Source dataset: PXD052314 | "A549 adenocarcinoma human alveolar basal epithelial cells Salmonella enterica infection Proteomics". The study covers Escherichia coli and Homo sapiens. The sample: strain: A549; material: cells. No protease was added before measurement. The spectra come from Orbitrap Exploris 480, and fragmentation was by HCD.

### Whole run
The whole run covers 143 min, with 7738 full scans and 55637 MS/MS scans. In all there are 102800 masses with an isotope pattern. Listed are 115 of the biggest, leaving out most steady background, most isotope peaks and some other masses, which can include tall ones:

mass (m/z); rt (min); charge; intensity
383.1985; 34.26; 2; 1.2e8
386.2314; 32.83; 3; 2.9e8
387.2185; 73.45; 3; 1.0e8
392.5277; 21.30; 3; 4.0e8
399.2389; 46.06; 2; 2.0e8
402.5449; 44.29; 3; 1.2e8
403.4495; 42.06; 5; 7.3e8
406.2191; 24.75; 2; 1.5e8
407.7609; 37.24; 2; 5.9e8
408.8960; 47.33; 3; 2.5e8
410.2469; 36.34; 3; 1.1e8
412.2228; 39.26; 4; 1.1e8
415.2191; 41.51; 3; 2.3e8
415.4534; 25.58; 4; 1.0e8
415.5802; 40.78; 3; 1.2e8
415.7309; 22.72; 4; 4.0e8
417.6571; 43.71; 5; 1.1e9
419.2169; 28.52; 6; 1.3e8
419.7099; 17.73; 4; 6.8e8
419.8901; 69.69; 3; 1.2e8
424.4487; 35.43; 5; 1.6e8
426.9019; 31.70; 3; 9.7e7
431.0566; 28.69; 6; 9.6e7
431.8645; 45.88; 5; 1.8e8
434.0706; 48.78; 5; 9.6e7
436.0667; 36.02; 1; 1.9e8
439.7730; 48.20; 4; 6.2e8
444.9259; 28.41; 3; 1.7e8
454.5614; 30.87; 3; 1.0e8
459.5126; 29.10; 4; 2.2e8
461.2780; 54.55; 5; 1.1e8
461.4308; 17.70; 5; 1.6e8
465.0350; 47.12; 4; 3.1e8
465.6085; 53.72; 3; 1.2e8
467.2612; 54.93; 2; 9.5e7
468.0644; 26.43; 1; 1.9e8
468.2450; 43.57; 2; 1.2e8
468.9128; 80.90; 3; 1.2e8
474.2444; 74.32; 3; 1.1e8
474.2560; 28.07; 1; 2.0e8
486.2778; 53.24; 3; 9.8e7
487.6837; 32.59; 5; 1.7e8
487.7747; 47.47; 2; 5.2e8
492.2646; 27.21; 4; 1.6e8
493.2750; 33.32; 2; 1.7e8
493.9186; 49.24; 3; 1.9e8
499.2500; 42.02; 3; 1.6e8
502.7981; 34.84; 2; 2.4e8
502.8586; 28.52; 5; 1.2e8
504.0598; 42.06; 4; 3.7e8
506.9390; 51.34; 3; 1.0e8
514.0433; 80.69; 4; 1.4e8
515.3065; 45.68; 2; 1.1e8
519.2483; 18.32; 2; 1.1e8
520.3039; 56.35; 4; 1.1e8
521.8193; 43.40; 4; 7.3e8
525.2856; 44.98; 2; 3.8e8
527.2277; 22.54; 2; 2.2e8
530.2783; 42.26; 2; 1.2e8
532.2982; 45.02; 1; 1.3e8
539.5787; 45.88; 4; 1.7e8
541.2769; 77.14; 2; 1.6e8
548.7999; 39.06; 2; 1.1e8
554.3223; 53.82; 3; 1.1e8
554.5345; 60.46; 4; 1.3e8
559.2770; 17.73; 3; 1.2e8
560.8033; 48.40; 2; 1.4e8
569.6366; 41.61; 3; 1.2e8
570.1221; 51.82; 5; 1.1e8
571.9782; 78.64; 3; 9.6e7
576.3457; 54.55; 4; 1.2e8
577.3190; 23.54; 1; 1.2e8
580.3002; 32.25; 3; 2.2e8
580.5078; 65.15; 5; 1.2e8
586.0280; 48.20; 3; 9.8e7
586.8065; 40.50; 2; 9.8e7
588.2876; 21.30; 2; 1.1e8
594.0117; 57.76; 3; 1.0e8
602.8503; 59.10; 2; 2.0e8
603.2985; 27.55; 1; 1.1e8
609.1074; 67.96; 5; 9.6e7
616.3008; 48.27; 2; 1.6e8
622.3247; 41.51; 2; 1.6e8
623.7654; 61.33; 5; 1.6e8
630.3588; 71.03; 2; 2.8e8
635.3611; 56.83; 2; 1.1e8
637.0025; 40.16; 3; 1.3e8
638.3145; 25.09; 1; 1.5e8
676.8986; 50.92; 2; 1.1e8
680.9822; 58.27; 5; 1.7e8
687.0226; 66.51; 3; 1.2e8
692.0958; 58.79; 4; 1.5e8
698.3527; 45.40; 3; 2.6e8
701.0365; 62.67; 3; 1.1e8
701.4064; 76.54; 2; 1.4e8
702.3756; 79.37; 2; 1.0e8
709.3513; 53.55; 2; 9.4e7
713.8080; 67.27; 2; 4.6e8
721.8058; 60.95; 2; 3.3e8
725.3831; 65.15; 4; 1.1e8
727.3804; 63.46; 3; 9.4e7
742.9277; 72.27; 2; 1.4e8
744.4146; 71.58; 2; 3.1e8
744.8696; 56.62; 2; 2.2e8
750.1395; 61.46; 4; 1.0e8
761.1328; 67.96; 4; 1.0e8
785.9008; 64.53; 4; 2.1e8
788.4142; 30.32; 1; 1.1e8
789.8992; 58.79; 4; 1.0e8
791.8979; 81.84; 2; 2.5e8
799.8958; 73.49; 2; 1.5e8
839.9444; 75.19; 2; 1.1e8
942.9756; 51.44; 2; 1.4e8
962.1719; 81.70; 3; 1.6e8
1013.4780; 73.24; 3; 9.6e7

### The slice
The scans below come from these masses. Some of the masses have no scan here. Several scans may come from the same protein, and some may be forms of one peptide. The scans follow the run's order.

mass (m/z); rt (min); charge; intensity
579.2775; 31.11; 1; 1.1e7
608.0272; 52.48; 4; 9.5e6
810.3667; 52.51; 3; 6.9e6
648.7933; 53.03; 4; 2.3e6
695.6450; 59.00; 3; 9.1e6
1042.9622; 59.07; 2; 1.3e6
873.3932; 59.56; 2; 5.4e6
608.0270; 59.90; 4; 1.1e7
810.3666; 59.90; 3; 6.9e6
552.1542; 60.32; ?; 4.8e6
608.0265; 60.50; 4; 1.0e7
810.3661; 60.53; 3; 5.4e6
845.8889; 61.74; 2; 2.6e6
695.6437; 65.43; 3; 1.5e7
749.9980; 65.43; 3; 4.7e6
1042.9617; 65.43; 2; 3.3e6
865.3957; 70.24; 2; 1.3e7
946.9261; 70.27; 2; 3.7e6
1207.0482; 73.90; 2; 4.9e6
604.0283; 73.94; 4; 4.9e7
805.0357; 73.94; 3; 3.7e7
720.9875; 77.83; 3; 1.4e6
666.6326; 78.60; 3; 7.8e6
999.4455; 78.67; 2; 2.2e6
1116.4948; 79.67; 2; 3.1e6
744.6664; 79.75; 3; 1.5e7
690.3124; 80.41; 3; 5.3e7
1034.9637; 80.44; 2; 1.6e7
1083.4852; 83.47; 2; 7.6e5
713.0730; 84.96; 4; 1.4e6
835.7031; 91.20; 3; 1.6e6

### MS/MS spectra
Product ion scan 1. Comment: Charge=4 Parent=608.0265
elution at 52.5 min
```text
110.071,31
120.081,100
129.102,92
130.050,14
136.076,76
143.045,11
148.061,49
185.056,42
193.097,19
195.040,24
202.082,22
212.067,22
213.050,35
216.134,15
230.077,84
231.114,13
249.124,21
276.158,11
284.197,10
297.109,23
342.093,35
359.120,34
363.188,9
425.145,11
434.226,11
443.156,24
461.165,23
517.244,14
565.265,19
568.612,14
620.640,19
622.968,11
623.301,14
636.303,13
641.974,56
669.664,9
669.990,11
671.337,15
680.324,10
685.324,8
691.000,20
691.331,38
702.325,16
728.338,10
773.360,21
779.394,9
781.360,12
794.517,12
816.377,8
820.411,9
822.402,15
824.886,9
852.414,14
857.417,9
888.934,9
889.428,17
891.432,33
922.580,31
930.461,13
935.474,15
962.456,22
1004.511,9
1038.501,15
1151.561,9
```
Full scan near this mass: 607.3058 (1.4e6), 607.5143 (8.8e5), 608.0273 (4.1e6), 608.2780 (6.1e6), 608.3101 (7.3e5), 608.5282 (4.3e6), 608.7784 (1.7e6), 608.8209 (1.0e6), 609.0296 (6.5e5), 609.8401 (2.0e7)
Matched peaks:
* 148.06 = y1
* 276.16 = y2
* 363.19 = y3
* 434.23 = y4
* 565.27 = y5
* 702.33 = y6
* 773.36 = y7
* 517.24 = y9²⁺
* 852.41 = y15²⁺
* 568.61 = y15³⁺
* 622.97 = y16³⁺
* 962.46 = y17²⁺
* 641.97 = y17³⁺
* 691.00 = y18³⁺
* 230.08 = b2
* 359.12 = b3
* 130.05 = y1-H2O
* 820.41 = y15-CH4SO²⁺
* 930.46 = y17-CH4SO²⁺
* 212.07 = b2-H2O
* 213.05 = b2-NH3
* 342.09 = b3-NH3
* 202.08 = a2
* 216.13 = int SK
* 110.07 = immonium H
* 120.08 = immonium F
* 136.08 = immonium Y
* 623.30 = y16³⁺ iso1
* 691.33 = y18³⁺ iso1
Leading candidate: DNEFGYSNRVVDLM(ox)AHMASKE - confident

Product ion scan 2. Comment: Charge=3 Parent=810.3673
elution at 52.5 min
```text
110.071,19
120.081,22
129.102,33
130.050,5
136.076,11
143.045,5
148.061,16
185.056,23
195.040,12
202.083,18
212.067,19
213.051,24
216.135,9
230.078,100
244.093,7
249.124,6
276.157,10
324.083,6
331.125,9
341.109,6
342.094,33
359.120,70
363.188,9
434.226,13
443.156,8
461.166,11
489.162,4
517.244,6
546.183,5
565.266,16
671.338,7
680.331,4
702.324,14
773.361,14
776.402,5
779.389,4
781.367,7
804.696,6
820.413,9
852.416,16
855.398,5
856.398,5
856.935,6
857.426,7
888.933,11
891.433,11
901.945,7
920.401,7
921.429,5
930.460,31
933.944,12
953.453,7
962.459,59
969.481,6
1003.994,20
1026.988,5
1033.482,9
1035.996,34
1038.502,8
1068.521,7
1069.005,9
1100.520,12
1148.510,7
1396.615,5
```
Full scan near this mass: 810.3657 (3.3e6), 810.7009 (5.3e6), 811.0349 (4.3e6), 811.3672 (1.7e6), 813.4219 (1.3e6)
Same neutral mass as scan 1, in a different charge state and at about the same time. Shared peaks include that scan's y3, y4, y5, y6, y7, y9²⁺, y15²⁺ and y17²⁺.
Matched peaks:
* 148.06 = y1
* 276.16 = y2
* 363.19 = y3
* 434.23 = y4
* 565.27 = y5
* 702.32 = y6
* 773.36 = y7
* 920.40 = y8
* 1033.48 = y9
* 517.24 = y9²⁺
* 1148.51 = y10
* 852.42 = y15²⁺
* 933.94 = y16²⁺
* 962.46 = y17²⁺
* 1036.00 = y18²⁺
* 1100.52 = y19²⁺
* 230.08 = b2
* 359.12 = b3
* 1396.62 = b12
* 130.05 = y1-H2O
* 856.40 = y8-CH4SO
* 969.48 = y9-CH4SO
* 820.41 = y15-CH4SO²⁺
* 901.95 = y16-CH4SO²⁺
* 930.46 = y17-CH4SO²⁺
* 953.45 = y17-H2O²⁺
* 1003.99 = y18-CH4SO²⁺
* 1026.99 = y18-H2O²⁺
* 1068.52 = y19-CH4SO²⁺
* 212.07 = b2-H2O
* 213.05 = b2-NH3
* 341.11 = b3-H2O
* 342.09 = b3-NH3
* 489.16 = b4-NH3
* 546.18 = b5-NH3
* 202.08 = a2
* 331.13 = a3
* 804.70 = precursor-NH3³⁺
* 216.14 = int SK
* 244.09 = int NE
* 110.07 = immonium H
* 120.08 = immonium F
* 136.08 = immonium Y
Leading candidate: DNEFGYSNRVVDLM(ox)AHMASKE - confident

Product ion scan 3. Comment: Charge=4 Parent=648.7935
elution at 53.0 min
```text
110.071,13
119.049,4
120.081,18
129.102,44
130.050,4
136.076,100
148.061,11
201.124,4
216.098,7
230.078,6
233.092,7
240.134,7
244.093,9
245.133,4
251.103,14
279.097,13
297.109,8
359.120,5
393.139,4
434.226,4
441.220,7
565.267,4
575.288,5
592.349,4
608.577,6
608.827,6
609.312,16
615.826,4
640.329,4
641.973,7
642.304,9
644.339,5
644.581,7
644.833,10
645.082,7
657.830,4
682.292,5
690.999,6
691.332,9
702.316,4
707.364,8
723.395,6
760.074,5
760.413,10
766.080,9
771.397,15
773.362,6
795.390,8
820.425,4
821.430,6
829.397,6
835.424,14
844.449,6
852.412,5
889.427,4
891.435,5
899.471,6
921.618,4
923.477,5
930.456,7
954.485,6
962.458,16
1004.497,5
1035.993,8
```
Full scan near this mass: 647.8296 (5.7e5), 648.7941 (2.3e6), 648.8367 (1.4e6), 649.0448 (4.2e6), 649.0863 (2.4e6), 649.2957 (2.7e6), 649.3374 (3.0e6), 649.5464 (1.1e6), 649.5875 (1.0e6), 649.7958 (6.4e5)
Against scan 2, this peptide measures about 163.06 Da heavier. Shared peaks include scan 2's y1, y4, y5, y6, y7, y15²⁺, y17²⁺ and y18²⁺. Shifted by that mass: scan 2's b2 to 393.14 (b3 here).
Matched peaks:
* 148.06 = y1
* 434.23 = y4
* 565.27 = y5
* 702.32 = y6
* 773.36 = y7
* 852.41 = y15²⁺
* 962.46 = y17²⁺
* 641.97 = y17³⁺
* 1035.99 = y18²⁺
* 691.00 = y18³⁺
* 279.10 = b2
* 393.14 = b3
* 130.05 = y1-H2O
* 930.46 = y17-CH4SO²⁺
* 251.10 = a2
* 216.10 = int NE-CO
* 230.08 = int DN
* 244.09 = int NE
* 359.12 = int DNE
* 110.07 = immonium H
* 120.08 = immonium F
* 136.08 = immonium Y
* 642.30 = y17³⁺ iso1
* 691.33 = y18³⁺ iso1
Leading candidate: YDNEFGYSNRVVDLM(ox)AHMASKE - fairly confident

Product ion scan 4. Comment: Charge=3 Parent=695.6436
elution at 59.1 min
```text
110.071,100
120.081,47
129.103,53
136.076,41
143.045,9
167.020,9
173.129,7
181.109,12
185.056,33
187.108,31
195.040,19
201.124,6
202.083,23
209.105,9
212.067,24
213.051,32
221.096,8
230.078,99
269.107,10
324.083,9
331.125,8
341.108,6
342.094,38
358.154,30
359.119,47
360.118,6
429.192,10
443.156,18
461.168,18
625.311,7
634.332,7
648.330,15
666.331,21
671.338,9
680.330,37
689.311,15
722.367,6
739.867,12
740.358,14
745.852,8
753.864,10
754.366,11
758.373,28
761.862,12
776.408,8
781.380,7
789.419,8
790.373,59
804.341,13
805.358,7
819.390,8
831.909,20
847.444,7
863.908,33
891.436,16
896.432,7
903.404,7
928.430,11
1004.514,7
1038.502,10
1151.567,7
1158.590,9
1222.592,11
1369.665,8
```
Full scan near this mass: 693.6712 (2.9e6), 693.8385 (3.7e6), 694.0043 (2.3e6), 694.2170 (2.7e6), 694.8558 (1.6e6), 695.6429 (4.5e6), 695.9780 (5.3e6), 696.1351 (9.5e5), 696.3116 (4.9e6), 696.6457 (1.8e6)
Compared with scan 1, the neutral mass is about 344.17 Da lighter. Recurring here: scan 1's b2 and b3. Moved by the same mass, divided by the ion's charge: that scan's y5 to 221.10 (y2 here), y6 to 358.15 (y3 here), y7 to 429.19 (y4 here), y15²⁺ to 680.33 (y12²⁺ here), y17²⁺ to 790.37 (y14²⁺ here).
Matched peaks:
* 221.10 = y2
* 358.15 = y3
* 429.19 = y4
* 689.31 = y6
* 804.34 = y7
* 903.40 = y8
* 680.33 = y12²⁺
* 761.86 = y13²⁺
* 790.37 = y14²⁺
* 863.91 = y15²⁺
* 928.43 = y16²⁺
* 230.08 = b2
* 359.12 = b3
* 625.31 = y6-CH4SO
* 648.33 = y12-CH4SO²⁺
* 758.37 = y14-CH4SO²⁺
* 831.91 = y15-CH4SO²⁺
* 896.43 = y16-CH4SO²⁺
* 212.07 = b2-H2O
* 213.05 = b2-NH3
* 341.11 = b3-H2O
* 342.09 = b3-NH3
* 202.08 = a2
* 331.13 = a3
* 181.11 = int AH-CO
* 209.11 = int AH
* 269.11 = int HM
* 110.07 = immonium H
* 120.08 = immonium F
* 136.08 = immonium Y
Leading candidate: DNEFGYSNRVVDLM(ox)AHMA - confident

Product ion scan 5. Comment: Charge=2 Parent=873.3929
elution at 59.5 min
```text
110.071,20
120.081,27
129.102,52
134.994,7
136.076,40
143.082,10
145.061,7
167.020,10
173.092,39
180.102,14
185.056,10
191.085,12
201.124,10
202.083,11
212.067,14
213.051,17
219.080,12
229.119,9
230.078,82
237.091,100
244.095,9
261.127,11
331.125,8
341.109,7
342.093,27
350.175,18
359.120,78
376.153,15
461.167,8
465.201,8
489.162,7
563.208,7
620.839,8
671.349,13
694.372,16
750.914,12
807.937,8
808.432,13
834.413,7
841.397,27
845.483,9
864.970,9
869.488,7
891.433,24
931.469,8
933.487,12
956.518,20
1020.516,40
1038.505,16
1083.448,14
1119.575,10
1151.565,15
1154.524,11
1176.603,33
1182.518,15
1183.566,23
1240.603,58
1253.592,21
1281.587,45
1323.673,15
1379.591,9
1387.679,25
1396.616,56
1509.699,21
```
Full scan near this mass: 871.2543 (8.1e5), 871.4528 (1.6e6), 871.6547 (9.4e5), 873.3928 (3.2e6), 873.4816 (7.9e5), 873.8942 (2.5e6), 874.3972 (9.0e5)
Compared with scan 4, this peptide measures about 339.14 Da lighter. The peaks in common include that scan's b2 and b3. Shifted by that mass: scan 4's y6 to 350.18 (y3 here), y7 to 465.20 (y4 here).
Matched peaks:
* 237.09 = y2
* 350.18 = y3
* 465.20 = y4
* 933.49 = y8
* 1020.52 = y9
* 1240.60 = y11
* 1387.68 = y12
* 230.08 = b2
* 359.12 = b3
* 563.21 = b5
* 1083.45 = b9
* 1182.52 = b10
* 1281.59 = b11
* 1396.62 = b12
* 1509.70 = b13
* 173.09 = y2-CH4SO
* 219.08 = y2-H2O
* 869.49 = y8-CH4SO
* 956.52 = y9-CH4SO
* 1119.58 = y10-CH4SO
* 1176.60 = y11-CH4SO
* 1323.67 = y12-CH4SO
* 212.07 = b2-H2O
* 213.05 = b2-NH3
* 341.11 = b3-H2O
* 342.09 = b3-NH3
* 489.16 = b4-NH3
* 1379.59 = b12-NH3
* 202.08 = a2
* 331.13 = a3
* 1154.52 = a10
* 1253.59 = a11
* 841.40 = precursor-CH4SO²⁺
* 201.12 = int DL-CO
* 229.12 = int DL
* 244.10 = int NE
* 261.13 = int LM(ox)
* 376.15 = int DLM(ox)
* 120.08 = immonium F
* 136.08 = immonium Y
Leading candidate: DNEFGYSNRVVDLM(ox)A - confident

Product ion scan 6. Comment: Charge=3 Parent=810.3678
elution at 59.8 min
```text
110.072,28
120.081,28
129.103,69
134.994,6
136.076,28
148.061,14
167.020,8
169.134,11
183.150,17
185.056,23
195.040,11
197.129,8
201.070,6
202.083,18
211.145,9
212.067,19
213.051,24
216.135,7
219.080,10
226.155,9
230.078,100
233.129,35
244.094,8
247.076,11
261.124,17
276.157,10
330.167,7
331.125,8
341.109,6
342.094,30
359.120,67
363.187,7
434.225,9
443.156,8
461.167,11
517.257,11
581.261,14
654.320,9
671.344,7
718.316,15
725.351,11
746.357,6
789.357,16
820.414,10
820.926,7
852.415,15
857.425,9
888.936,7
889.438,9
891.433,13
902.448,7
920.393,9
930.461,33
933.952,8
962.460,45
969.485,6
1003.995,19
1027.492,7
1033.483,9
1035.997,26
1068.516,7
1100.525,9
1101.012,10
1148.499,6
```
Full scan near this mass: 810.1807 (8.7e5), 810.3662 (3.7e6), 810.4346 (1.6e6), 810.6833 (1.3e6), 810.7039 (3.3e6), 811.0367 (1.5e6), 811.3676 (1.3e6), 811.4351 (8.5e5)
The same precursor as scan 2, but 7 min later. A modification may sit on another residue here, which would move the fragments between the two sites. Shared peaks include scan 2's y8, y9, y10, y15²⁺, y16²⁺, y17²⁺, y18²⁺ and y19²⁺.
Matched peaks:
* 148.06 = y1
* 276.16 = y2
* 363.19 = y3
* 434.23 = y4
* 581.26 = y5
* 718.32 = y6
* 789.36 = y7
* 920.39 = y8
* 1033.48 = y9
* 1148.50 = y10
* 852.42 = y15²⁺
* 933.95 = y16²⁺
* 962.46 = y17²⁺
* 1036.00 = y18²⁺
* 1100.53 = y19²⁺
* 230.08 = b2
* 359.12 = b3
* 654.32 = y6-CH4SO
* 969.49 = y9-CH4SO
* 820.41 = y15-CH4SO²⁺
* 930.46 = y17-CH4SO²⁺
* 1004.00 = y18-CH4SO²⁺
* 1027.49 = y18-NH3²⁺
* 1068.52 = y19-CH4SO²⁺
* 212.07 = b2-H2O
* 213.05 = b2-NH3
* 341.11 = b3-H2O
* 342.09 = b3-NH3
* 746.36 = b13-H2O²⁺
* 202.08 = a2
* 331.13 = a3
* 216.14 = int SK
* 219.08 = int M(ox)A
* 244.09 = int NE
* 110.07 = immonium H
* 120.08 = immonium F
* 136.08 = immonium Y
Leading candidate: DNEFGYSNRVVDLMAHM(ox)ASKE - confident

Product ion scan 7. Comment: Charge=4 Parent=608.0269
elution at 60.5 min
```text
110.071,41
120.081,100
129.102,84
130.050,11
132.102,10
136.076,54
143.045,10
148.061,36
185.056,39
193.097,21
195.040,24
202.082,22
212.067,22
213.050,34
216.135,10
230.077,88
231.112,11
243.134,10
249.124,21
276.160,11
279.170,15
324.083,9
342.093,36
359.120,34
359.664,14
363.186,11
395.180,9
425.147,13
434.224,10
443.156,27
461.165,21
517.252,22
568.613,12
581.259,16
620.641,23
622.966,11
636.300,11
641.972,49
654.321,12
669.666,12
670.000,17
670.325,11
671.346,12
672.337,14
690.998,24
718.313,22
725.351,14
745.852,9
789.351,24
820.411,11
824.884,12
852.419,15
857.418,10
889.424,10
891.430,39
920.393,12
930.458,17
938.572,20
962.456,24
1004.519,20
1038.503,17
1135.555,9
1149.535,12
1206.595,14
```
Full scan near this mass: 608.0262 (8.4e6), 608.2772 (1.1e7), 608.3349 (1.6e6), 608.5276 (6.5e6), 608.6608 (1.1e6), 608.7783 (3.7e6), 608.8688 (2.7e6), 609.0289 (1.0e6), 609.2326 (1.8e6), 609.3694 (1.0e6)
The same neutral mass as scan 2, in a different charge state, but 8 min later. A modification may sit on another residue here, which would move the fragments between the two sites. Recurring here: scan 2's y1, y2, y3, y4, y8, y9²⁺, y15²⁺ and y17²⁺.
Matched peaks:
* 148.06 = y1
* 276.16 = y2
* 363.19 = y3
* 434.22 = y4
* 581.26 = y5
* 718.31 = y6
* 359.66 = y6²⁺
* 789.35 = y7
* 395.18 = y7²⁺
* 920.39 = y8
* 517.25 = y9²⁺
* 852.42 = y15²⁺
* 568.61 = y15³⁺
* 622.97 = y16³⁺
* 962.46 = y17²⁺
* 641.97 = y17³⁺
* 691.00 = y18³⁺
* 230.08 = b2
* 359.12 = b3
* 130.05 = y1-H2O
* 654.32 = y6-CH4SO
* 820.41 = y15-CH4SO²⁺
* 930.46 = y17-CH4SO²⁺
* 212.07 = b2-H2O
* 213.05 = b2-NH3
* 342.09 = b3-NH3
* 202.08 = a2
* 216.14 = int SK
* 110.07 = immonium H
* 120.08 = immonium F
* 136.08 = immonium Y
Leading candidate: DNEFGYSNRVVDLMAHM(ox)ASKE - confident

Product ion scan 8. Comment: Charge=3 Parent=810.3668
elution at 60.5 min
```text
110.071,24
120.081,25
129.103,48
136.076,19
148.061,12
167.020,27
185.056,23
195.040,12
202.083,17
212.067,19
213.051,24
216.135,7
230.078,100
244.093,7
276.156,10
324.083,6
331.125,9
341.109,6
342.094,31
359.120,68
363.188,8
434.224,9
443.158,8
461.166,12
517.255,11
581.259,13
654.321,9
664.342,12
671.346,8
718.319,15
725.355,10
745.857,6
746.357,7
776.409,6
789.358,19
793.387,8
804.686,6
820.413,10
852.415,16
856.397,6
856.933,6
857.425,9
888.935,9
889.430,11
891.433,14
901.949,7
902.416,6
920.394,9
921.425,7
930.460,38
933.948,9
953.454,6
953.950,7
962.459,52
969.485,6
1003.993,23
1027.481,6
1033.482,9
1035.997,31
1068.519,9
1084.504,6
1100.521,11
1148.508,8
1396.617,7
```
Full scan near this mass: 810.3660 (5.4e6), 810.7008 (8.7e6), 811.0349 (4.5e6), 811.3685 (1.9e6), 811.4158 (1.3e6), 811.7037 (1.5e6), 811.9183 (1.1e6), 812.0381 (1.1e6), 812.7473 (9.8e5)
Same neutral mass as scan 7, in a different charge state and at about the same time. Shared peaks include that scan's y3, y4, y5, y6, y7, y8, y15²⁺ and y17²⁺.
Matched peaks:
* 148.06 = y1
* 276.16 = y2
* 363.19 = y3
* 434.22 = y4
* 581.26 = y5
* 718.32 = y6
* 789.36 = y7
* 920.39 = y8
* 1033.48 = y9
* 1148.51 = y10
* 852.42 = y15²⁺
* 933.95 = y16²⁺
* 962.46 = y17²⁺
* 1036.00 = y18²⁺
* 1100.52 = y19²⁺
* 230.08 = b2
* 359.12 = b3
* 1396.62 = b12
* 856.40 = b15²⁺
* 654.32 = y6-CH4SO
* 725.36 = y7-CH4SO
* 969.49 = y9-CH4SO
* 1084.50 = y10-CH4SO
* 820.41 = y15-CH4SO²⁺
* 901.95 = y16-CH4SO²⁺
* 930.46 = y17-CH4SO²⁺
* 953.45 = y17-H2O²⁺
* 953.95 = y17-NH3²⁺
* 1003.99 = y18-CH4SO²⁺
* 1027.48 = y18-NH3²⁺
* 1068.52 = y19-CH4SO²⁺
* 212.07 = b2-H2O
* 213.05 = b2-NH3
* 341.11 = b3-H2O
* 342.09 = b3-NH3
* 202.08 = a2
* 331.13 = a3
* 804.69 = precursor-NH3³⁺
* 216.14 = int SK
* 244.09 = int NE
* 110.07 = immonium H
* 120.08 = immonium F
* 136.08 = immonium Y
Leading candidate: DNEFGYSNRVVDLMAHM(ox)ASKE - confident

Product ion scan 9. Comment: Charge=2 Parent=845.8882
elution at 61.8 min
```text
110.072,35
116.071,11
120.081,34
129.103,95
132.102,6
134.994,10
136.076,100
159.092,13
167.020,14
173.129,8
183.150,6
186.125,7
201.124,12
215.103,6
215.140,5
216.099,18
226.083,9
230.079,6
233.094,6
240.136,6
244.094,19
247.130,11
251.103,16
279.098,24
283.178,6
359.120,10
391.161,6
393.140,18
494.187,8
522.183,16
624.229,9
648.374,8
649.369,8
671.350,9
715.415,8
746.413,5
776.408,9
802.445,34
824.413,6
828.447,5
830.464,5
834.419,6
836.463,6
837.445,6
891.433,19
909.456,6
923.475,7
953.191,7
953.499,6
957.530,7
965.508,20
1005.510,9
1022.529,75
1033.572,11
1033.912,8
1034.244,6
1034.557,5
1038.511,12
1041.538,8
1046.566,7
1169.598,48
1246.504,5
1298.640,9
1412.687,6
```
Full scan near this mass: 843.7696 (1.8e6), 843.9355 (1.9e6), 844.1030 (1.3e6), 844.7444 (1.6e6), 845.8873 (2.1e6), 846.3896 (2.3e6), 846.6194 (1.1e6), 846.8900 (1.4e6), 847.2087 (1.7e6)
Matched peaks:
* 132.10 = y1
* 247.13 = y2
* 715.42 = y6
* 802.45 = y7
* 965.51 = y8
* 1022.53 = y9
* 1169.60 = y10
* 1298.64 = y11
* 1412.69 = y12
* 279.10 = b2
* 393.14 = b3
* 522.18 = b4
* 1246.50 = b10
* 1005.51 = y9-NH3
* 251.10 = a2
* 494.19 = a4
* 215.10 = int VD
* 216.10 = int NE-CO
* 226.08 = int NE-H2O
* 230.08 = int DN
* 244.09 = int NE
* 359.12 = int DNE
* 391.16 = int NEF
* 120.08 = immonium F
* 136.08 = immonium Y
Leading candidate: YDNEFGYSNRVVDL - confident

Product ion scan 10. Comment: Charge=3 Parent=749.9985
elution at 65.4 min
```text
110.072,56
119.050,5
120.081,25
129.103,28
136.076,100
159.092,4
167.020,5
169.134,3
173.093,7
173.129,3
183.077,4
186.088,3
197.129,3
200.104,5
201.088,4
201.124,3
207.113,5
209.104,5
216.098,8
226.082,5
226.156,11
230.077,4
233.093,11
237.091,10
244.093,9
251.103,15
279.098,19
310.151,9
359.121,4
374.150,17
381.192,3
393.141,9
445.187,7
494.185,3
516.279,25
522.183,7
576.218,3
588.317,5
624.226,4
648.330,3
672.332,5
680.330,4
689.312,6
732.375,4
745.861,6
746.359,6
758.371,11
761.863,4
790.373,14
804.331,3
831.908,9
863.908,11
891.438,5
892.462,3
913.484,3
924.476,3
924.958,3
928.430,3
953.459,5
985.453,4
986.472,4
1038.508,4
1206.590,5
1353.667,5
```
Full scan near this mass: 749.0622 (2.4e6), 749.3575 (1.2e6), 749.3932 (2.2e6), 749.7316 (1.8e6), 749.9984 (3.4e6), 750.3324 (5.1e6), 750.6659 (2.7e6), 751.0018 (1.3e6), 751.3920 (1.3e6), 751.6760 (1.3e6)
Against scan 4, this peptide measures about 163.06 Da heavier. Recurring here: that scan's y6, y12²⁺, y13²⁺, y14²⁺, y15²⁺ and y16²⁺. Shifted by that mass: that scan's b2 to 393.14 (b3 here), b3 to 522.18 (b4 here).
Matched peaks:
* 237.09 = y2
* 374.15 = y3
* 445.19 = y4
* 689.31 = y6
* 680.33 = y12²⁺
* 761.86 = y13²⁺
* 790.37 = y14²⁺
* 863.91 = y15²⁺
* 928.43 = y16²⁺
* 985.45 = y17²⁺
* 279.10 = b2
* 393.14 = b3
* 522.18 = b4
* 173.09 = y2-CH4SO
* 310.15 = y3-CH4SO
* 648.33 = y12-CH4SO²⁺
* 758.37 = y14-CH4SO²⁺
* 831.91 = y15-CH4SO²⁺
* 251.10 = a2
* 209.10 = int AH
* 216.10 = int NE-CO
* 226.08 = int NE-H2O
* 230.08 = int DN
* 244.09 = int NE
* 359.12 = int DNE
* 110.07 = immonium H
* 120.08 = immonium F
* 136.08 = immonium Y
Leading candidate: YDNEFGYSNRVVDLMAHM(ox)A - confident

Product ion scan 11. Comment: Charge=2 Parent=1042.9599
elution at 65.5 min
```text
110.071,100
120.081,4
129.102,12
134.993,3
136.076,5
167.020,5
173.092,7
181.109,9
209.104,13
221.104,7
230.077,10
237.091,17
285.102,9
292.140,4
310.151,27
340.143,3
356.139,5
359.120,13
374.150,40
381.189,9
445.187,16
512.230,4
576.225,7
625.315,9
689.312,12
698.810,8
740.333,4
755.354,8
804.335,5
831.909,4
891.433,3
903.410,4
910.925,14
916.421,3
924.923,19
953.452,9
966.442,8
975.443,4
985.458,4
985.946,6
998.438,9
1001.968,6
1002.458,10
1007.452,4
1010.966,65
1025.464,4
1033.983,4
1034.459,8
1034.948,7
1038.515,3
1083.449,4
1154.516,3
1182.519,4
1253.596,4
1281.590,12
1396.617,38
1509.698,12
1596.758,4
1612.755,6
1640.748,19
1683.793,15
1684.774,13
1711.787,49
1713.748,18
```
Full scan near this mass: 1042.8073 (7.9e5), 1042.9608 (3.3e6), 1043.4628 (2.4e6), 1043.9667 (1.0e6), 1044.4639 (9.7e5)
The same neutral mass as scan 4, at another charge, but 6 min later. A modification may sit on another residue here, which would move the fragments between the two sites. Shared peaks include that scan's b2, b3, y6, y7 and y8.
Matched peaks:
* 237.09 = y2
* 374.15 = y3
* 445.19 = y4
* 576.23 = y5
* 689.31 = y6
* 804.34 = y7
* 903.41 = y8
* 985.46 = y17²⁺
* 230.08 = b2
* 359.12 = b3
* 1083.45 = b9
* 1182.52 = b10
* 1281.59 = b11
* 1396.62 = b12
* 698.81 = b12²⁺
* 1509.70 = b13
* 755.35 = b13²⁺
* 1640.75 = b14
* 1711.79 = b15
* 924.92 = b16²⁺
* 998.44 = b17²⁺
* 173.09 = y2-CH4SO
* 310.15 = y3-CH4SO
* 356.14 = y3-H2O
* 381.19 = y4-CH4SO
* 512.23 = y5-CH4SO
* 625.32 = y6-CH4SO
* 953.45 = y17-CH4SO²⁺
* 1253.60 = a11
* 1612.76 = a14
* 1010.97 = precursor-CH4SO²⁺
* 1034.46 = precursor-NH3²⁺
* 181.11 = int AH-CO
* 209.10 = int AH
* 285.10 = int HM(ox)
* 340.14 = int MAH
* 110.07 = immonium H
* 120.08 = immonium F
* 136.08 = immonium Y
Leading candidate: DNEFGYSNRVVDLMAHM(ox)A - confident

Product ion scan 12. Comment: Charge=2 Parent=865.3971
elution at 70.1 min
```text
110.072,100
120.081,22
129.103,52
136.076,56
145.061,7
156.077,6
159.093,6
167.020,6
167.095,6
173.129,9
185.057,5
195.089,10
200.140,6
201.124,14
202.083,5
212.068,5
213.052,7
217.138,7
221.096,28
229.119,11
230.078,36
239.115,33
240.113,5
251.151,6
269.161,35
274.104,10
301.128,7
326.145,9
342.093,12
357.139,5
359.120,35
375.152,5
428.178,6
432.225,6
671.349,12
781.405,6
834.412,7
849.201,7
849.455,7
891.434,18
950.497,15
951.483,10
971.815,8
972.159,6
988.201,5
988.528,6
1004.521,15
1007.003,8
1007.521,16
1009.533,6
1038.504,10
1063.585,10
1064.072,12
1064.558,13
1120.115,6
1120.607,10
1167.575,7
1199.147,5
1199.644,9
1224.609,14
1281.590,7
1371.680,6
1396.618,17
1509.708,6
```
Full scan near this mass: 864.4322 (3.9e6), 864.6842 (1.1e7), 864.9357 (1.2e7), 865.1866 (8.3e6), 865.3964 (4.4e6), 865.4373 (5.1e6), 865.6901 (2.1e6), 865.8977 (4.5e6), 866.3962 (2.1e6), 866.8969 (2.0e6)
Against scan 5, the neutral mass is about 15.99 Da lighter. The peaks in common include that scan's b2, b3, b11, b12 and b13. Shifted by that mass: scan 5's y2 to 221.10, y9 to 1004.52, y11 to 1224.61, y12 to 1371.68.
Matched peaks:
* 221.10 = y2
* 1004.52 = y9
* 1224.61 = y11
* 1371.68 = y12
* 230.08 = b2
* 359.12 = b3
* 1281.59 = b11
* 1396.62 = b12
* 1509.71 = b13
* 212.07 = b2-H2O
* 213.05 = b2-NH3
* 342.09 = b3-NH3
* 202.08 = a2
* 120.08 = immonium F
* 136.08 = immonium Y
Leading candidate: DNEFGYSNRVVDLMA - confident

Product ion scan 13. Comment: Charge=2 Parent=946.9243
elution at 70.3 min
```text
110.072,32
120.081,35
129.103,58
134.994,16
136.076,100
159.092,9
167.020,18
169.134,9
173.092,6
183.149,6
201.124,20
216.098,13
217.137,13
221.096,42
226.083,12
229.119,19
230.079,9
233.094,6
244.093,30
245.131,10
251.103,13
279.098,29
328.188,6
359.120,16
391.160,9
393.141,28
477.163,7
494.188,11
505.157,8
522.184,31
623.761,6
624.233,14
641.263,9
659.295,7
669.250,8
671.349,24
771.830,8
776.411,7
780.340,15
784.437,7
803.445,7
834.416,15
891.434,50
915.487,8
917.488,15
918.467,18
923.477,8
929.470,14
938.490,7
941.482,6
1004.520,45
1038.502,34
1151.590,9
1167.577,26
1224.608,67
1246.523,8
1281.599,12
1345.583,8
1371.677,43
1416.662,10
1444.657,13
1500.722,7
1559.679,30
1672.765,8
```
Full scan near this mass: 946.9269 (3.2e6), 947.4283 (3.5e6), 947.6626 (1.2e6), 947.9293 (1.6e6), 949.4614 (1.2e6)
Relative to scan 12, this peptide measures about 163.05 Da heavier. Recurring here: scan 12's y2, y9, y11 and y12. Shifted by that mass: that scan's b2 to 393.14 (b3 here), b3 to 522.18 (b4 here), b11 to 1444.66 (b12 here), b12 to 1559.68 (b13 here), b13 to 1672.77 (b14 here).
Matched peaks:
* 221.10 = y2
* 803.45 = y7
* 917.49 = y8
* 1004.52 = y9
* 1167.58 = y10
* 1224.61 = y11
* 1371.68 = y12
* 1500.72 = y13
* 279.10 = b2
* 393.14 = b3
* 522.18 = b4
* 669.25 = b5
* 1246.52 = b10
* 623.76 = b10²⁺
* 1345.58 = b11
* 1444.66 = b12
* 1559.68 = b13
* 780.34 = b13²⁺
* 1672.77 = b14
* 505.16 = b4-NH3
* 771.83 = b13-NH3²⁺
* 251.10 = a2
* 494.19 = a4
* 1416.66 = a12
* 201.12 = int DL-CO
* 216.10 = int NE-CO
* 217.14 = int LM-CO
* 226.08 = int NE-H2O
* 229.12 = int DL
* 230.08 = int DN
* 244.09 = int NE
* 245.13 = int LM
* 328.19 = int VDL
* 359.12 = int DNE
* 391.16 = int NEF
* 120.08 = immonium F
* 136.08 = immonium Y
Leading candidate: YDNEFGYSNRVVDLMA - confident

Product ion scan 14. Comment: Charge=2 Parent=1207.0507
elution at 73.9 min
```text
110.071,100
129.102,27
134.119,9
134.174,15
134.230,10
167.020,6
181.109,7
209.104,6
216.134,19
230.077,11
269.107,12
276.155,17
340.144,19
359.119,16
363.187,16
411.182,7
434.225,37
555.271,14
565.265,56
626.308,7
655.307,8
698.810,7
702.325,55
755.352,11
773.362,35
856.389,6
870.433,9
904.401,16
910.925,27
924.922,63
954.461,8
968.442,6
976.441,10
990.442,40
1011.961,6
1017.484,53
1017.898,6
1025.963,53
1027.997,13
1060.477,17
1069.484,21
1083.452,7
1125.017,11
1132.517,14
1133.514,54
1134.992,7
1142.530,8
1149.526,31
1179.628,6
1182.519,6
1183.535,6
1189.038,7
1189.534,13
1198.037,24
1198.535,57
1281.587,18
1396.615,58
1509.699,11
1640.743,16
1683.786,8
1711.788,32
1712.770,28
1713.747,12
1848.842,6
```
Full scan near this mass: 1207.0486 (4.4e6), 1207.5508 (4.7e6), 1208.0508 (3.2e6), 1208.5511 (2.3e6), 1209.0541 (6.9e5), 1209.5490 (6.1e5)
Relative to scan 1, this peptide measures about 15.99 Da lighter. Recurring here: that scan's b2, b3, y2, y3, y4, y5, y6 and y7. Moved by the same mass, divided by the ion's charge: that scan's y17²⁺ to 954.46.
Matched peaks:
* 276.16 = y2
* 363.19 = y3
* 434.23 = y4
* 565.27 = y5
* 702.33 = y6
* 773.36 = y7
* 904.40 = y8
* 1017.48 = y9
* 1132.52 = y10
* 954.46 = y17²⁺
* 1028.00 = y18²⁺
* 1149.53 = y20²⁺
* 230.08 = b2
* 359.12 = b3
* 1083.45 = b9
* 1182.52 = b10
* 1281.59 = b11
* 1396.62 = b12
* 698.81 = b12²⁺
* 1509.70 = b13
* 755.35 = b13²⁺
* 1640.74 = b14
* 1711.79 = b15
* 856.39 = b15²⁺
* 1848.84 = b16
* 924.92 = b16²⁺
* 990.44 = b17²⁺
* 1025.96 = b18²⁺
* 1069.48 = b19²⁺
* 1133.51 = b20²⁺
* 1060.48 = b19-H2O²⁺
* 1125.02 = b20-NH3²⁺
* 1683.79 = a15
* 1198.04 = precursor-H2O²⁺
* 1198.54 = precursor-NH3²⁺
* 181.11 = int AH-CO
* 209.10 = int AH
* 216.13 = int SK
* 269.11 = int HM
* 340.14 = int MAH
* 411.18 = int AHMA
* 110.07 = immonium H
Leading candidate: DNEFGYSNRVVDLMAHMASKE - confident

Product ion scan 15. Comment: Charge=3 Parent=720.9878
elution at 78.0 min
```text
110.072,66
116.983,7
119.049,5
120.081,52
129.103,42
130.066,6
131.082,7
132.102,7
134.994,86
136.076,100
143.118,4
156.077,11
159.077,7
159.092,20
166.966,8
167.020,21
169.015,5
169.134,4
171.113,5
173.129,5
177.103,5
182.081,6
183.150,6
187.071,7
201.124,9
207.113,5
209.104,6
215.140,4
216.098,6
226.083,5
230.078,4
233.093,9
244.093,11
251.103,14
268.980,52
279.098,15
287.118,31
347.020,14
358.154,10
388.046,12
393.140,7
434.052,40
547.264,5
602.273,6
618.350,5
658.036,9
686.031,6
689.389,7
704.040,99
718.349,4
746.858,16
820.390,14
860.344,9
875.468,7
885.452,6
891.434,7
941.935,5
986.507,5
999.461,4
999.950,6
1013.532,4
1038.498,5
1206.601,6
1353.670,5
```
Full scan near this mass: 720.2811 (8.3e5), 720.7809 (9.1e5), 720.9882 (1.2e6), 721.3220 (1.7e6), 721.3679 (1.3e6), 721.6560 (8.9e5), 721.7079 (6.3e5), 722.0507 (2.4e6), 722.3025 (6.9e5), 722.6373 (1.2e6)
Against scan 9, this peptide measures about 470.18 Da heavier. The peaks in common include scan 9's b2 and b3. Shifted by that mass: that scan's y1 to 602.27 (y5 here).
Matched peaks:
* 287.12 = y2
* 358.15 = y3
* 602.27 = y5
* 718.35 = y12²⁺
* 746.86 = y13²⁺
* 820.39 = y14²⁺
* 941.94 = y16²⁺
* 999.46 = y17²⁺
* 279.10 = b2
* 393.14 = b3
* 251.10 = a2
* 110.07 = immonium H
* 120.08 = immonium F
* 136.08 = immonium Y
Leading candidate: YDNEFGYSNRVVDLMAHM - confident

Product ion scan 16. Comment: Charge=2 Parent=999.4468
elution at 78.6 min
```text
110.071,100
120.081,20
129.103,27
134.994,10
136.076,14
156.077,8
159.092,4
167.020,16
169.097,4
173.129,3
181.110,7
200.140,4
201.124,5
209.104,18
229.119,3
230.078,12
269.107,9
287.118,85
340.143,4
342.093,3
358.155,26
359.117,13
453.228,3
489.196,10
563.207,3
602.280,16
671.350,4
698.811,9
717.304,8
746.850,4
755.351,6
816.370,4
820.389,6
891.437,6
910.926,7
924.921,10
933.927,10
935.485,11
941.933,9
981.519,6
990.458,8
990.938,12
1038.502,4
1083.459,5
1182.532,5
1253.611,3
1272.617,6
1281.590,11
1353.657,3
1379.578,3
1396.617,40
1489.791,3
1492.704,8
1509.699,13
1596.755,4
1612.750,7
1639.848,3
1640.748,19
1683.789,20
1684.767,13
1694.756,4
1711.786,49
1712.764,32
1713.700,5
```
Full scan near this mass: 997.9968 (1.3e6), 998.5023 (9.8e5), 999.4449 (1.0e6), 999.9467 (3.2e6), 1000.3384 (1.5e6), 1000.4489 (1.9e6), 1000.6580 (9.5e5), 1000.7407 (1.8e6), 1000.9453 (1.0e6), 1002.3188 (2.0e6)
Against scan 15, the neutral mass is about 163.06 Da lighter. The peaks in common include scan 15's y2, y3, y5, y13²⁺, y14²⁺ and y16²⁺. Moved by the same mass: scan 15's b3 to 230.08 (b2 here).
Matched peaks:
* 287.12 = y2
* 358.16 = y3
* 489.20 = y4
* 602.28 = y5
* 717.30 = y6
* 816.37 = y7
* 1272.62 = y11
* 1492.70 = y13
* 746.85 = y13²⁺
* 820.39 = y14²⁺
* 941.93 = y16²⁺
* 230.08 = b2
* 359.12 = b3
* 563.21 = b5
* 1083.46 = b9
* 1182.53 = b10
* 1281.59 = b11
* 1396.62 = b12
* 698.81 = b12²⁺
* 1509.70 = b13
* 755.35 = b13²⁺
* 1640.75 = b14
* 1711.79 = b15
* 924.92 = b16²⁺
* 269.11 = y2-H2O
* 340.14 = y3-H2O
* 342.09 = b3-NH3
* 1379.58 = b12-NH3
* 1694.76 = b15-NH3
* 1612.75 = a14
* 1683.79 = a15
* 990.94 = precursor-NH3²⁺
* 181.11 = int AH-CO
* 201.12 = int DL-CO
* 209.10 = int AH
* 229.12 = int DL
* 453.23 = int LMAH
* 110.07 = immonium H
* 120.08 = immonium F
* 136.08 = immonium Y
Leading candidate: DNEFGYSNRVVDLMAHM - confident

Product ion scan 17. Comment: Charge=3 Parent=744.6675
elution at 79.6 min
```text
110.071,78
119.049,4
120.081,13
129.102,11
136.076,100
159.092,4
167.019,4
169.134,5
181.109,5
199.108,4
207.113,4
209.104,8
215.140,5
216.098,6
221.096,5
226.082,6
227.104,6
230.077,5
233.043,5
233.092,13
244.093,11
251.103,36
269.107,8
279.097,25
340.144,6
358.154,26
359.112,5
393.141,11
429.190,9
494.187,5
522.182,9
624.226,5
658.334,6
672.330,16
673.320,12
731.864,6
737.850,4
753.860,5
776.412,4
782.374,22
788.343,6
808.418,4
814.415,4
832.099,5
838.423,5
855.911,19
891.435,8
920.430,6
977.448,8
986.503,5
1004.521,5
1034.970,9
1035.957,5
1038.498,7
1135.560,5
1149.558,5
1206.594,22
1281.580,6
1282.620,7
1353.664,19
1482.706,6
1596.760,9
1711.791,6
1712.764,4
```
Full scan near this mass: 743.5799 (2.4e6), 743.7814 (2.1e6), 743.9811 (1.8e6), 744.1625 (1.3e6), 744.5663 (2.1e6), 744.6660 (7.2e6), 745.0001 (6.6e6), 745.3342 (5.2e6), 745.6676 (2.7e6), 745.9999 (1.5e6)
Against scan 10, the neutral mass is about 15.99 Da lighter. Recurring here: scan 10's b2, b3 and b4. Shifted by that mass, divided by the ion's charge: scan 10's y2 to 221.10, y3 to 358.15, y4 to 429.19, y6 to 673.32, y12²⁺ to 672.33.
Matched peaks:
* 221.10 = y2
* 358.15 = y3
* 429.19 = y4
* 673.32 = y6
* 788.34 = y7
* 672.33 = y12²⁺
* 753.86 = y13²⁺
* 782.37 = y14²⁺
* 855.91 = y15²⁺
* 920.43 = y16²⁺
* 977.45 = y17²⁺
* 1034.97 = y18²⁺
* 279.10 = b2
* 393.14 = b3
* 522.18 = b4
* 340.14 = y3-H2O
* 251.10 = a2
* 494.19 = a4
* 181.11 = int AH-CO
* 209.10 = int AH
* 216.10 = int NE-CO
* 226.08 = int NE-H2O
* 230.08 = int DN
* 244.09 = int NE
* 269.11 = int HM
* 110.07 = immonium H
* 120.08 = immonium F
* 136.08 = immonium Y
Leading candidate: YDNEFGYSNRVVDLMAHMA - confident

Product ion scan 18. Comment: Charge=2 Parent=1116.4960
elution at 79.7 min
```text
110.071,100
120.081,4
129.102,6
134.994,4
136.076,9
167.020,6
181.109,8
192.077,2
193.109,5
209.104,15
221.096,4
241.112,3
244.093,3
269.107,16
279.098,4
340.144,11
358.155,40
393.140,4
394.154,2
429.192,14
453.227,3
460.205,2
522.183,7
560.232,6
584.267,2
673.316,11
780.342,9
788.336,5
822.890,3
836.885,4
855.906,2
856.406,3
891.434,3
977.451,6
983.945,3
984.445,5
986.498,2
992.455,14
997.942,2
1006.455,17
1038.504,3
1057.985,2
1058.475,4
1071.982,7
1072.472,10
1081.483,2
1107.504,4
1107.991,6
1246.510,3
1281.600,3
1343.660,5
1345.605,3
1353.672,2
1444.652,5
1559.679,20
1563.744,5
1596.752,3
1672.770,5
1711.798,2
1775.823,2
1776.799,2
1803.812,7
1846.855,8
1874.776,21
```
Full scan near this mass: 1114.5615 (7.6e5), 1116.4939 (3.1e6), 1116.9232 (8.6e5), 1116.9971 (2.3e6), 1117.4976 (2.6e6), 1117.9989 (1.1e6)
The same neutral mass as scan 17, at another charge and at about the same time. The peaks in common include scan 17's b3, b4, y2, y3, y4, y6, y15²⁺ and y17²⁺.
Matched peaks:
* 221.10 = y2
* 358.16 = y3
* 429.19 = y4
* 560.23 = y5
* 673.32 = y6
* 1343.66 = y12
* 1563.74 = y14
* 855.91 = y15²⁺
* 977.45 = y17²⁺
* 279.10 = b2
* 393.14 = b3
* 522.18 = b4
* 1246.51 = b10
* 1444.65 = b12
* 1559.68 = b13
* 780.34 = b13²⁺
* 1672.77 = b14
* 836.89 = b14²⁺
* 1803.81 = b15
* 1006.46 = b17²⁺
* 1071.98 = b18²⁺
* 340.14 = y3-H2O
* 997.94 = b17-NH3²⁺
* 1107.99 = precursor-NH3²⁺
* 181.11 = int AH-CO
* 209.10 = int AH
* 241.11 = int HM-CO
* 244.09 = int NE
* 269.11 = int HM
* 453.23 = int LMAH
* 110.07 = immonium H
* 120.08 = immonium F
* 136.08 = immonium Y
* 856.41 = y15²⁺ iso1
Leading candidate: YDNEFGYSNRVVDLMAHMA - confident

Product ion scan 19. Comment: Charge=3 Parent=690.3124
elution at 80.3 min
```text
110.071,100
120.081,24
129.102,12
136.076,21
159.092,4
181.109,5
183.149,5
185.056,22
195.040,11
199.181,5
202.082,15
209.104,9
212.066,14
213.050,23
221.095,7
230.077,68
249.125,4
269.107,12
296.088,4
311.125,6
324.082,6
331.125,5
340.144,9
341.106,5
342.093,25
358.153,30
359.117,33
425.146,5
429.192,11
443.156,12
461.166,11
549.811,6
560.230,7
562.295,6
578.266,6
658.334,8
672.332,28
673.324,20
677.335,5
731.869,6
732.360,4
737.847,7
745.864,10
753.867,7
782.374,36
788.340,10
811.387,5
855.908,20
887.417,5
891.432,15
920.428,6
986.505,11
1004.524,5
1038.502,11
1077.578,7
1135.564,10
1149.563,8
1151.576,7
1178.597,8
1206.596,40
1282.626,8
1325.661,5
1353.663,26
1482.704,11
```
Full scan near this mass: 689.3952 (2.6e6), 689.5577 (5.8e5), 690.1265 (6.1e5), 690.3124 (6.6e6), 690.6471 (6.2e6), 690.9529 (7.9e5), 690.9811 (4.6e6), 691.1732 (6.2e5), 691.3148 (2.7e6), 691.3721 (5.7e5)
Relative to scan 11, this peptide measures about 15.99 Da lighter. The peaks in common include that scan's b2 and b3. Moved by the same mass: that scan's y2 to 221.10, y3 to 358.15, y4 to 429.19, y5 to 560.23, y6 to 673.32.
Matched peaks:
* 221.10 = y2
* 358.15 = y3
* 429.19 = y4
* 560.23 = y5
* 673.32 = y6
* 788.34 = y7
* 887.42 = y8
* 672.33 = y12²⁺
* 753.87 = y13²⁺
* 782.37 = y14²⁺
* 855.91 = y15²⁺
* 920.43 = y16²⁺
* 230.08 = b2
* 359.12 = b3
* 340.14 = y3-H2O
* 1325.66 = y12-H2O
* 212.07 = b2-H2O
* 213.05 = b2-NH3
* 341.11 = b3-H2O
* 342.09 = b3-NH3
* 202.08 = a2
* 331.13 = a3
* 181.11 = int AH-CO
* 209.10 = int AH
* 269.11 = int HM
* 110.07 = immonium H
* 120.08 = immonium F
* 136.08 = immonium Y
Leading candidate: DNEFGYSNRVVDLMAHMA - confident

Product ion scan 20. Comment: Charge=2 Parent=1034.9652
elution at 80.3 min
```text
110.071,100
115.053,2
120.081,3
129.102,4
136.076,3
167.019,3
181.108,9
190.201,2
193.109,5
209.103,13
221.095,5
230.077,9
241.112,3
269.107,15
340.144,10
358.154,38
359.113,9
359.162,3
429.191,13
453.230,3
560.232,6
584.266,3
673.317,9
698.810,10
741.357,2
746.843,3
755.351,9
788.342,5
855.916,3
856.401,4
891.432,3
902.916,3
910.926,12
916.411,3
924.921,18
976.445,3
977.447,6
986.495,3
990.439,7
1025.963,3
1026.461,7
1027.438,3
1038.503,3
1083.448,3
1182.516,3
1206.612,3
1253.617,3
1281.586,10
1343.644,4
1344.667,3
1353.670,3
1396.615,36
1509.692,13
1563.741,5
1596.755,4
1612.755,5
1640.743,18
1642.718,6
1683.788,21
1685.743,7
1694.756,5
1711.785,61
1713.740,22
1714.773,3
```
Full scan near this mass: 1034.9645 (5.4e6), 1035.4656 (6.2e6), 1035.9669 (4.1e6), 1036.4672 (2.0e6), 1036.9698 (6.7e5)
The same neutral mass as scan 19, in a different charge state and at about the same time. Shared peaks include scan 19's b2, y2, y3, y4, y5, y6, y7 and y15²⁺.
Matched peaks:
* 221.10 = y2
* 358.15 = y3
* 429.19 = y4
* 560.23 = y5
* 673.32 = y6
* 788.34 = y7
* 1343.64 = y12
* 1563.74 = y14
* 855.92 = y15²⁺
* 977.45 = y17²⁺
* 230.08 = b2
* 1083.45 = b9
* 1182.52 = b10
* 1281.59 = b11
* 1396.62 = b12
* 698.81 = b12²⁺
* 1509.69 = b13
* 755.35 = b13²⁺
* 1640.74 = b14
* 1711.79 = b15
* 924.92 = b16²⁺
* 990.44 = b17²⁺
* 340.14 = y3-H2O
* 746.84 = b13-NH3²⁺
* 1694.76 = b15-NH3
* 916.41 = b16-NH3²⁺
* 1683.79 = a15
* 1025.96 = precursor-H2O²⁺
* 181.11 = int AH-CO
* 209.10 = int AH
* 241.11 = int HM-CO
* 269.11 = int HM
* 453.23 = int LMAH
* 110.07 = immonium H
* 120.08 = immonium F
* 136.08 = immonium Y
* 1026.46 = precursor-H2O²⁺ iso1
Leading candidate: DNEFGYSNRVVDLMAHMA - confident

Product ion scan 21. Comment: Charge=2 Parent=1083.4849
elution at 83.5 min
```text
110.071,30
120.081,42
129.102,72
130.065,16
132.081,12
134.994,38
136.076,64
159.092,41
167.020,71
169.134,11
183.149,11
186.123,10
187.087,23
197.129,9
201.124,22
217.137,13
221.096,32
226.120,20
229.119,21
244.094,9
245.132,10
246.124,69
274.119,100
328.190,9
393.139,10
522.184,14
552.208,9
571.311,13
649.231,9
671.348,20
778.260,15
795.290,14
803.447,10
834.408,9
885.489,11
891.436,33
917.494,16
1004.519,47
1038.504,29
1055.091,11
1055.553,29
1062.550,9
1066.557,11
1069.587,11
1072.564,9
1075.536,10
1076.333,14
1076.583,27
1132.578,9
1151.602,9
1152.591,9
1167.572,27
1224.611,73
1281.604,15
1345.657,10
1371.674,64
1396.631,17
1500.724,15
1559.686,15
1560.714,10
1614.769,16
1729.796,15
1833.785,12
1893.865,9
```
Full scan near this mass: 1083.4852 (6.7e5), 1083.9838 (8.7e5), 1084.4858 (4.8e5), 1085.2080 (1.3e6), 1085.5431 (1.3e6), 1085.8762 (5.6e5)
Against scan 13, this peptide measures about 273.12 Da heavier. Recurring here: that scan's y2, y7, y8, y9, y10, y11, y12 and y13. Shifted by that mass: scan 13's b2 to 552.21 (b4 here), b4 to 795.29 (b6 here).
Matched peaks:
* 221.10 = y2
* 803.45 = y7
* 917.49 = y8
* 1004.52 = y9
* 1167.57 = y10
* 1224.61 = y11
* 1371.67 = y12
* 1500.72 = y13
* 1614.77 = y14
* 1729.80 = y15
* 274.12 = b2
* 552.21 = b4
* 795.29 = b6
* 649.23 = b5-NH3
* 778.26 = b6-NH3
* 246.12 = a2
* 201.12 = int DL-CO
* 217.14 = int LM-CO
* 229.12 = int DL
* 244.09 = int NE
* 245.13 = int LM
* 328.19 = int VDL
* 393.14 = int YDN
* 522.18 = int YDNE
* 120.08 = immonium F
* 136.08 = immonium Y
* 159.09 = immonium W
Leading candidate: SWYDNEFGYSNRVVDLMA - confident

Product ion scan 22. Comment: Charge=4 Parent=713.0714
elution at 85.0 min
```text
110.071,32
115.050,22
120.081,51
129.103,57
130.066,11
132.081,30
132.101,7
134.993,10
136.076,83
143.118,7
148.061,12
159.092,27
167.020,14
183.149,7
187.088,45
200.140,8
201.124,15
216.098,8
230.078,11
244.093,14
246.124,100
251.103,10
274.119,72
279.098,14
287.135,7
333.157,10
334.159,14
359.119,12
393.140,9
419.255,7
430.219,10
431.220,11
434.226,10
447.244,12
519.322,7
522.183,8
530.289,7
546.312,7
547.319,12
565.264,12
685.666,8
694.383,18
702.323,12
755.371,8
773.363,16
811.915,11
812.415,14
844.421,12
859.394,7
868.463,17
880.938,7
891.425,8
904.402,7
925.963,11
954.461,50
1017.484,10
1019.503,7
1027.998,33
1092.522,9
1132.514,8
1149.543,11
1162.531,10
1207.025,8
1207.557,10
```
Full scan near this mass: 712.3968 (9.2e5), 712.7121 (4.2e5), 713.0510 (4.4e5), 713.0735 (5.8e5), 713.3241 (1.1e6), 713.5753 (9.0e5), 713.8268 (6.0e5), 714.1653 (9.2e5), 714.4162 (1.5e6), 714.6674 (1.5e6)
Compared with scan 14, the neutral mass is about 436.17 Da heavier. The peaks in common include that scan's y6, y7, y8, y9, y10, y17²⁺, y18²⁺ and y20²⁺.
Matched peaks:
* 148.06 = y1
* 434.23 = y4
* 565.26 = y5
* 702.32 = y6
* 773.36 = y7
* 904.40 = y8
* 1017.48 = y9
* 1132.51 = y10
* 844.42 = y15²⁺
* 925.96 = y16²⁺
* 954.46 = y17²⁺
* 1028.00 = y18²⁺
* 685.67 = y18³⁺
* 1092.52 = y19²⁺
* 1149.54 = y20²⁺
* 274.12 = b2
* 859.39 = b14²⁺
* 130.07 = y2-NH3²⁺
* 246.12 = a2
* 216.10 = int NE-CO
* 230.08 = int DN
* 244.09 = int NE
* 251.10 = int YS
* 279.10 = int YD
* 359.12 = int DNE
* 393.14 = int YDN
* 522.18 = int YDNE
* 110.07 = immonium H
* 120.08 = immonium F
* 136.08 = immonium Y
* 159.09 = immonium W
Leading candidate: SWYDNEFGYSNRVVDLMAHMASKE - confident

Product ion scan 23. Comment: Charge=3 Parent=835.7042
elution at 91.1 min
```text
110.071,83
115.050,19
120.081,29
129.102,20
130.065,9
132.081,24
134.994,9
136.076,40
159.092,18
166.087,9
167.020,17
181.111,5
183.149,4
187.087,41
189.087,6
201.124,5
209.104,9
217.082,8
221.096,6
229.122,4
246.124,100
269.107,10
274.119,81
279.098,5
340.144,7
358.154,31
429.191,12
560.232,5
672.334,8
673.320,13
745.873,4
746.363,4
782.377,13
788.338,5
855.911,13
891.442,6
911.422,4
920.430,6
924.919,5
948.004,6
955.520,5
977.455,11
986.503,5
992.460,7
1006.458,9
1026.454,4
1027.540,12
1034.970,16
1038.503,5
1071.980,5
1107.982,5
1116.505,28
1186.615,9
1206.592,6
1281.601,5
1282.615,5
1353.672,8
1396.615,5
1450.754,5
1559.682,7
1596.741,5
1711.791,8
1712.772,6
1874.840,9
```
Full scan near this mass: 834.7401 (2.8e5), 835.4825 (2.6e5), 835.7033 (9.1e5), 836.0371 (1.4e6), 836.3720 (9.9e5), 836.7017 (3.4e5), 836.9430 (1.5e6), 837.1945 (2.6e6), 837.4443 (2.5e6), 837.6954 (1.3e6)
Compared with scan 17, the neutral mass is about 273.11 Da heavier. The peaks in common include that scan's y6, y7, y12²⁺, y14²⁺, y15²⁺, y16²⁺, y17²⁺ and y18²⁺.
Matched peaks:
* 221.10 = y2
* 358.15 = y3
* 429.19 = y4
* 560.23 = y5
* 673.32 = y6
* 788.34 = y7
* 672.33 = y12²⁺
* 782.38 = y14²⁺
* 855.91 = y15²⁺
* 920.43 = y16²⁺
* 977.46 = y17²⁺
* 1034.97 = y18²⁺
* 1116.51 = y19²⁺
* 274.12 = b2
* 340.14 = y3-H2O
* 911.42 = y16-H2O²⁺
* 1026.45 = y18-NH3²⁺
* 1107.98 = y19-NH3²⁺
* 246.12 = a2
* 181.11 = int AH-CO
* 209.10 = int AH
* 269.11 = int HM
* 279.10 = int YD
* 110.07 = immonium H
* 120.08 = immonium F
* 136.08 = immonium Y
* 159.09 = immonium W
Leading candidate: SWYDNEFGYSNRVVDLMAHMA - confident

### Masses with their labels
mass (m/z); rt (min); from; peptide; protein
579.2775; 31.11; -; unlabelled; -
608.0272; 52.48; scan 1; DNEFGYSNRVVDLM(ox)AHMASKE; GAPDH
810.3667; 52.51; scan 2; DNEFGYSNRVVDLM(ox)AHMASKE; GAPDH
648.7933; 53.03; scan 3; YDNEFGYSNRVVDLM(ox)AHMASKE; GAPDH
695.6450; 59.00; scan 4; DNEFGYSNRVVDLM(ox)AHMA; GAPDH
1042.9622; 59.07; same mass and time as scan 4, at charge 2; DNEFGYSNRVVDLM(ox)AHMA; GAPDH
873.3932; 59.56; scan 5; DNEFGYSNRVVDLM(ox)A; GAPDH
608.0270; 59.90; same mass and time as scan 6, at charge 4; DNEFGYSNRVVDLMAHM(ox)ASKE; GAPDH
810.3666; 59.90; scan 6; DNEFGYSNRVVDLMAHM(ox)ASKE; GAPDH
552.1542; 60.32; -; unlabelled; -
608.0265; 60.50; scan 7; DNEFGYSNRVVDLMAHM(ox)ASKE; GAPDH
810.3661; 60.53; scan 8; DNEFGYSNRVVDLMAHM(ox)ASKE; GAPDH
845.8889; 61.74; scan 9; YDNEFGYSNRVVDL; GAPDH
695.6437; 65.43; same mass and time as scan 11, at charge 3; DNEFGYSNRVVDLMAHM(ox)A; GAPDH
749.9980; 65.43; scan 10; YDNEFGYSNRVVDLMAHM(ox)A; GAPDH
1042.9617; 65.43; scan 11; DNEFGYSNRVVDLMAHM(ox)A; GAPDH
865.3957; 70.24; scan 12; DNEFGYSNRVVDLMA; GAPDH
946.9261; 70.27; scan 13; YDNEFGYSNRVVDLMA; GAPDH
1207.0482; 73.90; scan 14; DNEFGYSNRVVDLMAHMASKE; GAPDH
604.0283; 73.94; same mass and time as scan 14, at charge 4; DNEFGYSNRVVDLMAHMASKE; GAPDH
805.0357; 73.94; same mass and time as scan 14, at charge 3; DNEFGYSNRVVDLMAHMASKE; GAPDH
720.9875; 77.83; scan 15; YDNEFGYSNRVVDLMAHM; GAPDH
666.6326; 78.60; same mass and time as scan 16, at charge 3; DNEFGYSNRVVDLMAHM; GAPDH
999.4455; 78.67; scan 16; DNEFGYSNRVVDLMAHM; GAPDH
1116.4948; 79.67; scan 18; YDNEFGYSNRVVDLMAHMA; GAPDH
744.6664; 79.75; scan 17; YDNEFGYSNRVVDLMAHMA; GAPDH
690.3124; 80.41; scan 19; DNEFGYSNRVVDLMAHMA; GAPDH
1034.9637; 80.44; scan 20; DNEFGYSNRVVDLMAHMA; GAPDH
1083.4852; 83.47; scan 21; SWYDNEFGYSNRVVDLMA; GAPDH
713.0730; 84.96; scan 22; SWYDNEFGYSNRVVDLMAHMASKE; GAPDH
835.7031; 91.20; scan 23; SWYDNEFGYSNRVVDLMAHMA; GAPDH

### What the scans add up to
- Scans 1, 2, 3, 4, 5, 6, 7, 8, 9, 10, 11, 12, 13, 14, 15, 16, 17, 18, 19, 20, 21, 22 and 23: 12 peptides of Glyceraldehyde-3-phosphate dehydrogenase (GAPDH, P04406). These scans cover residues 312-335 of its 335 residues.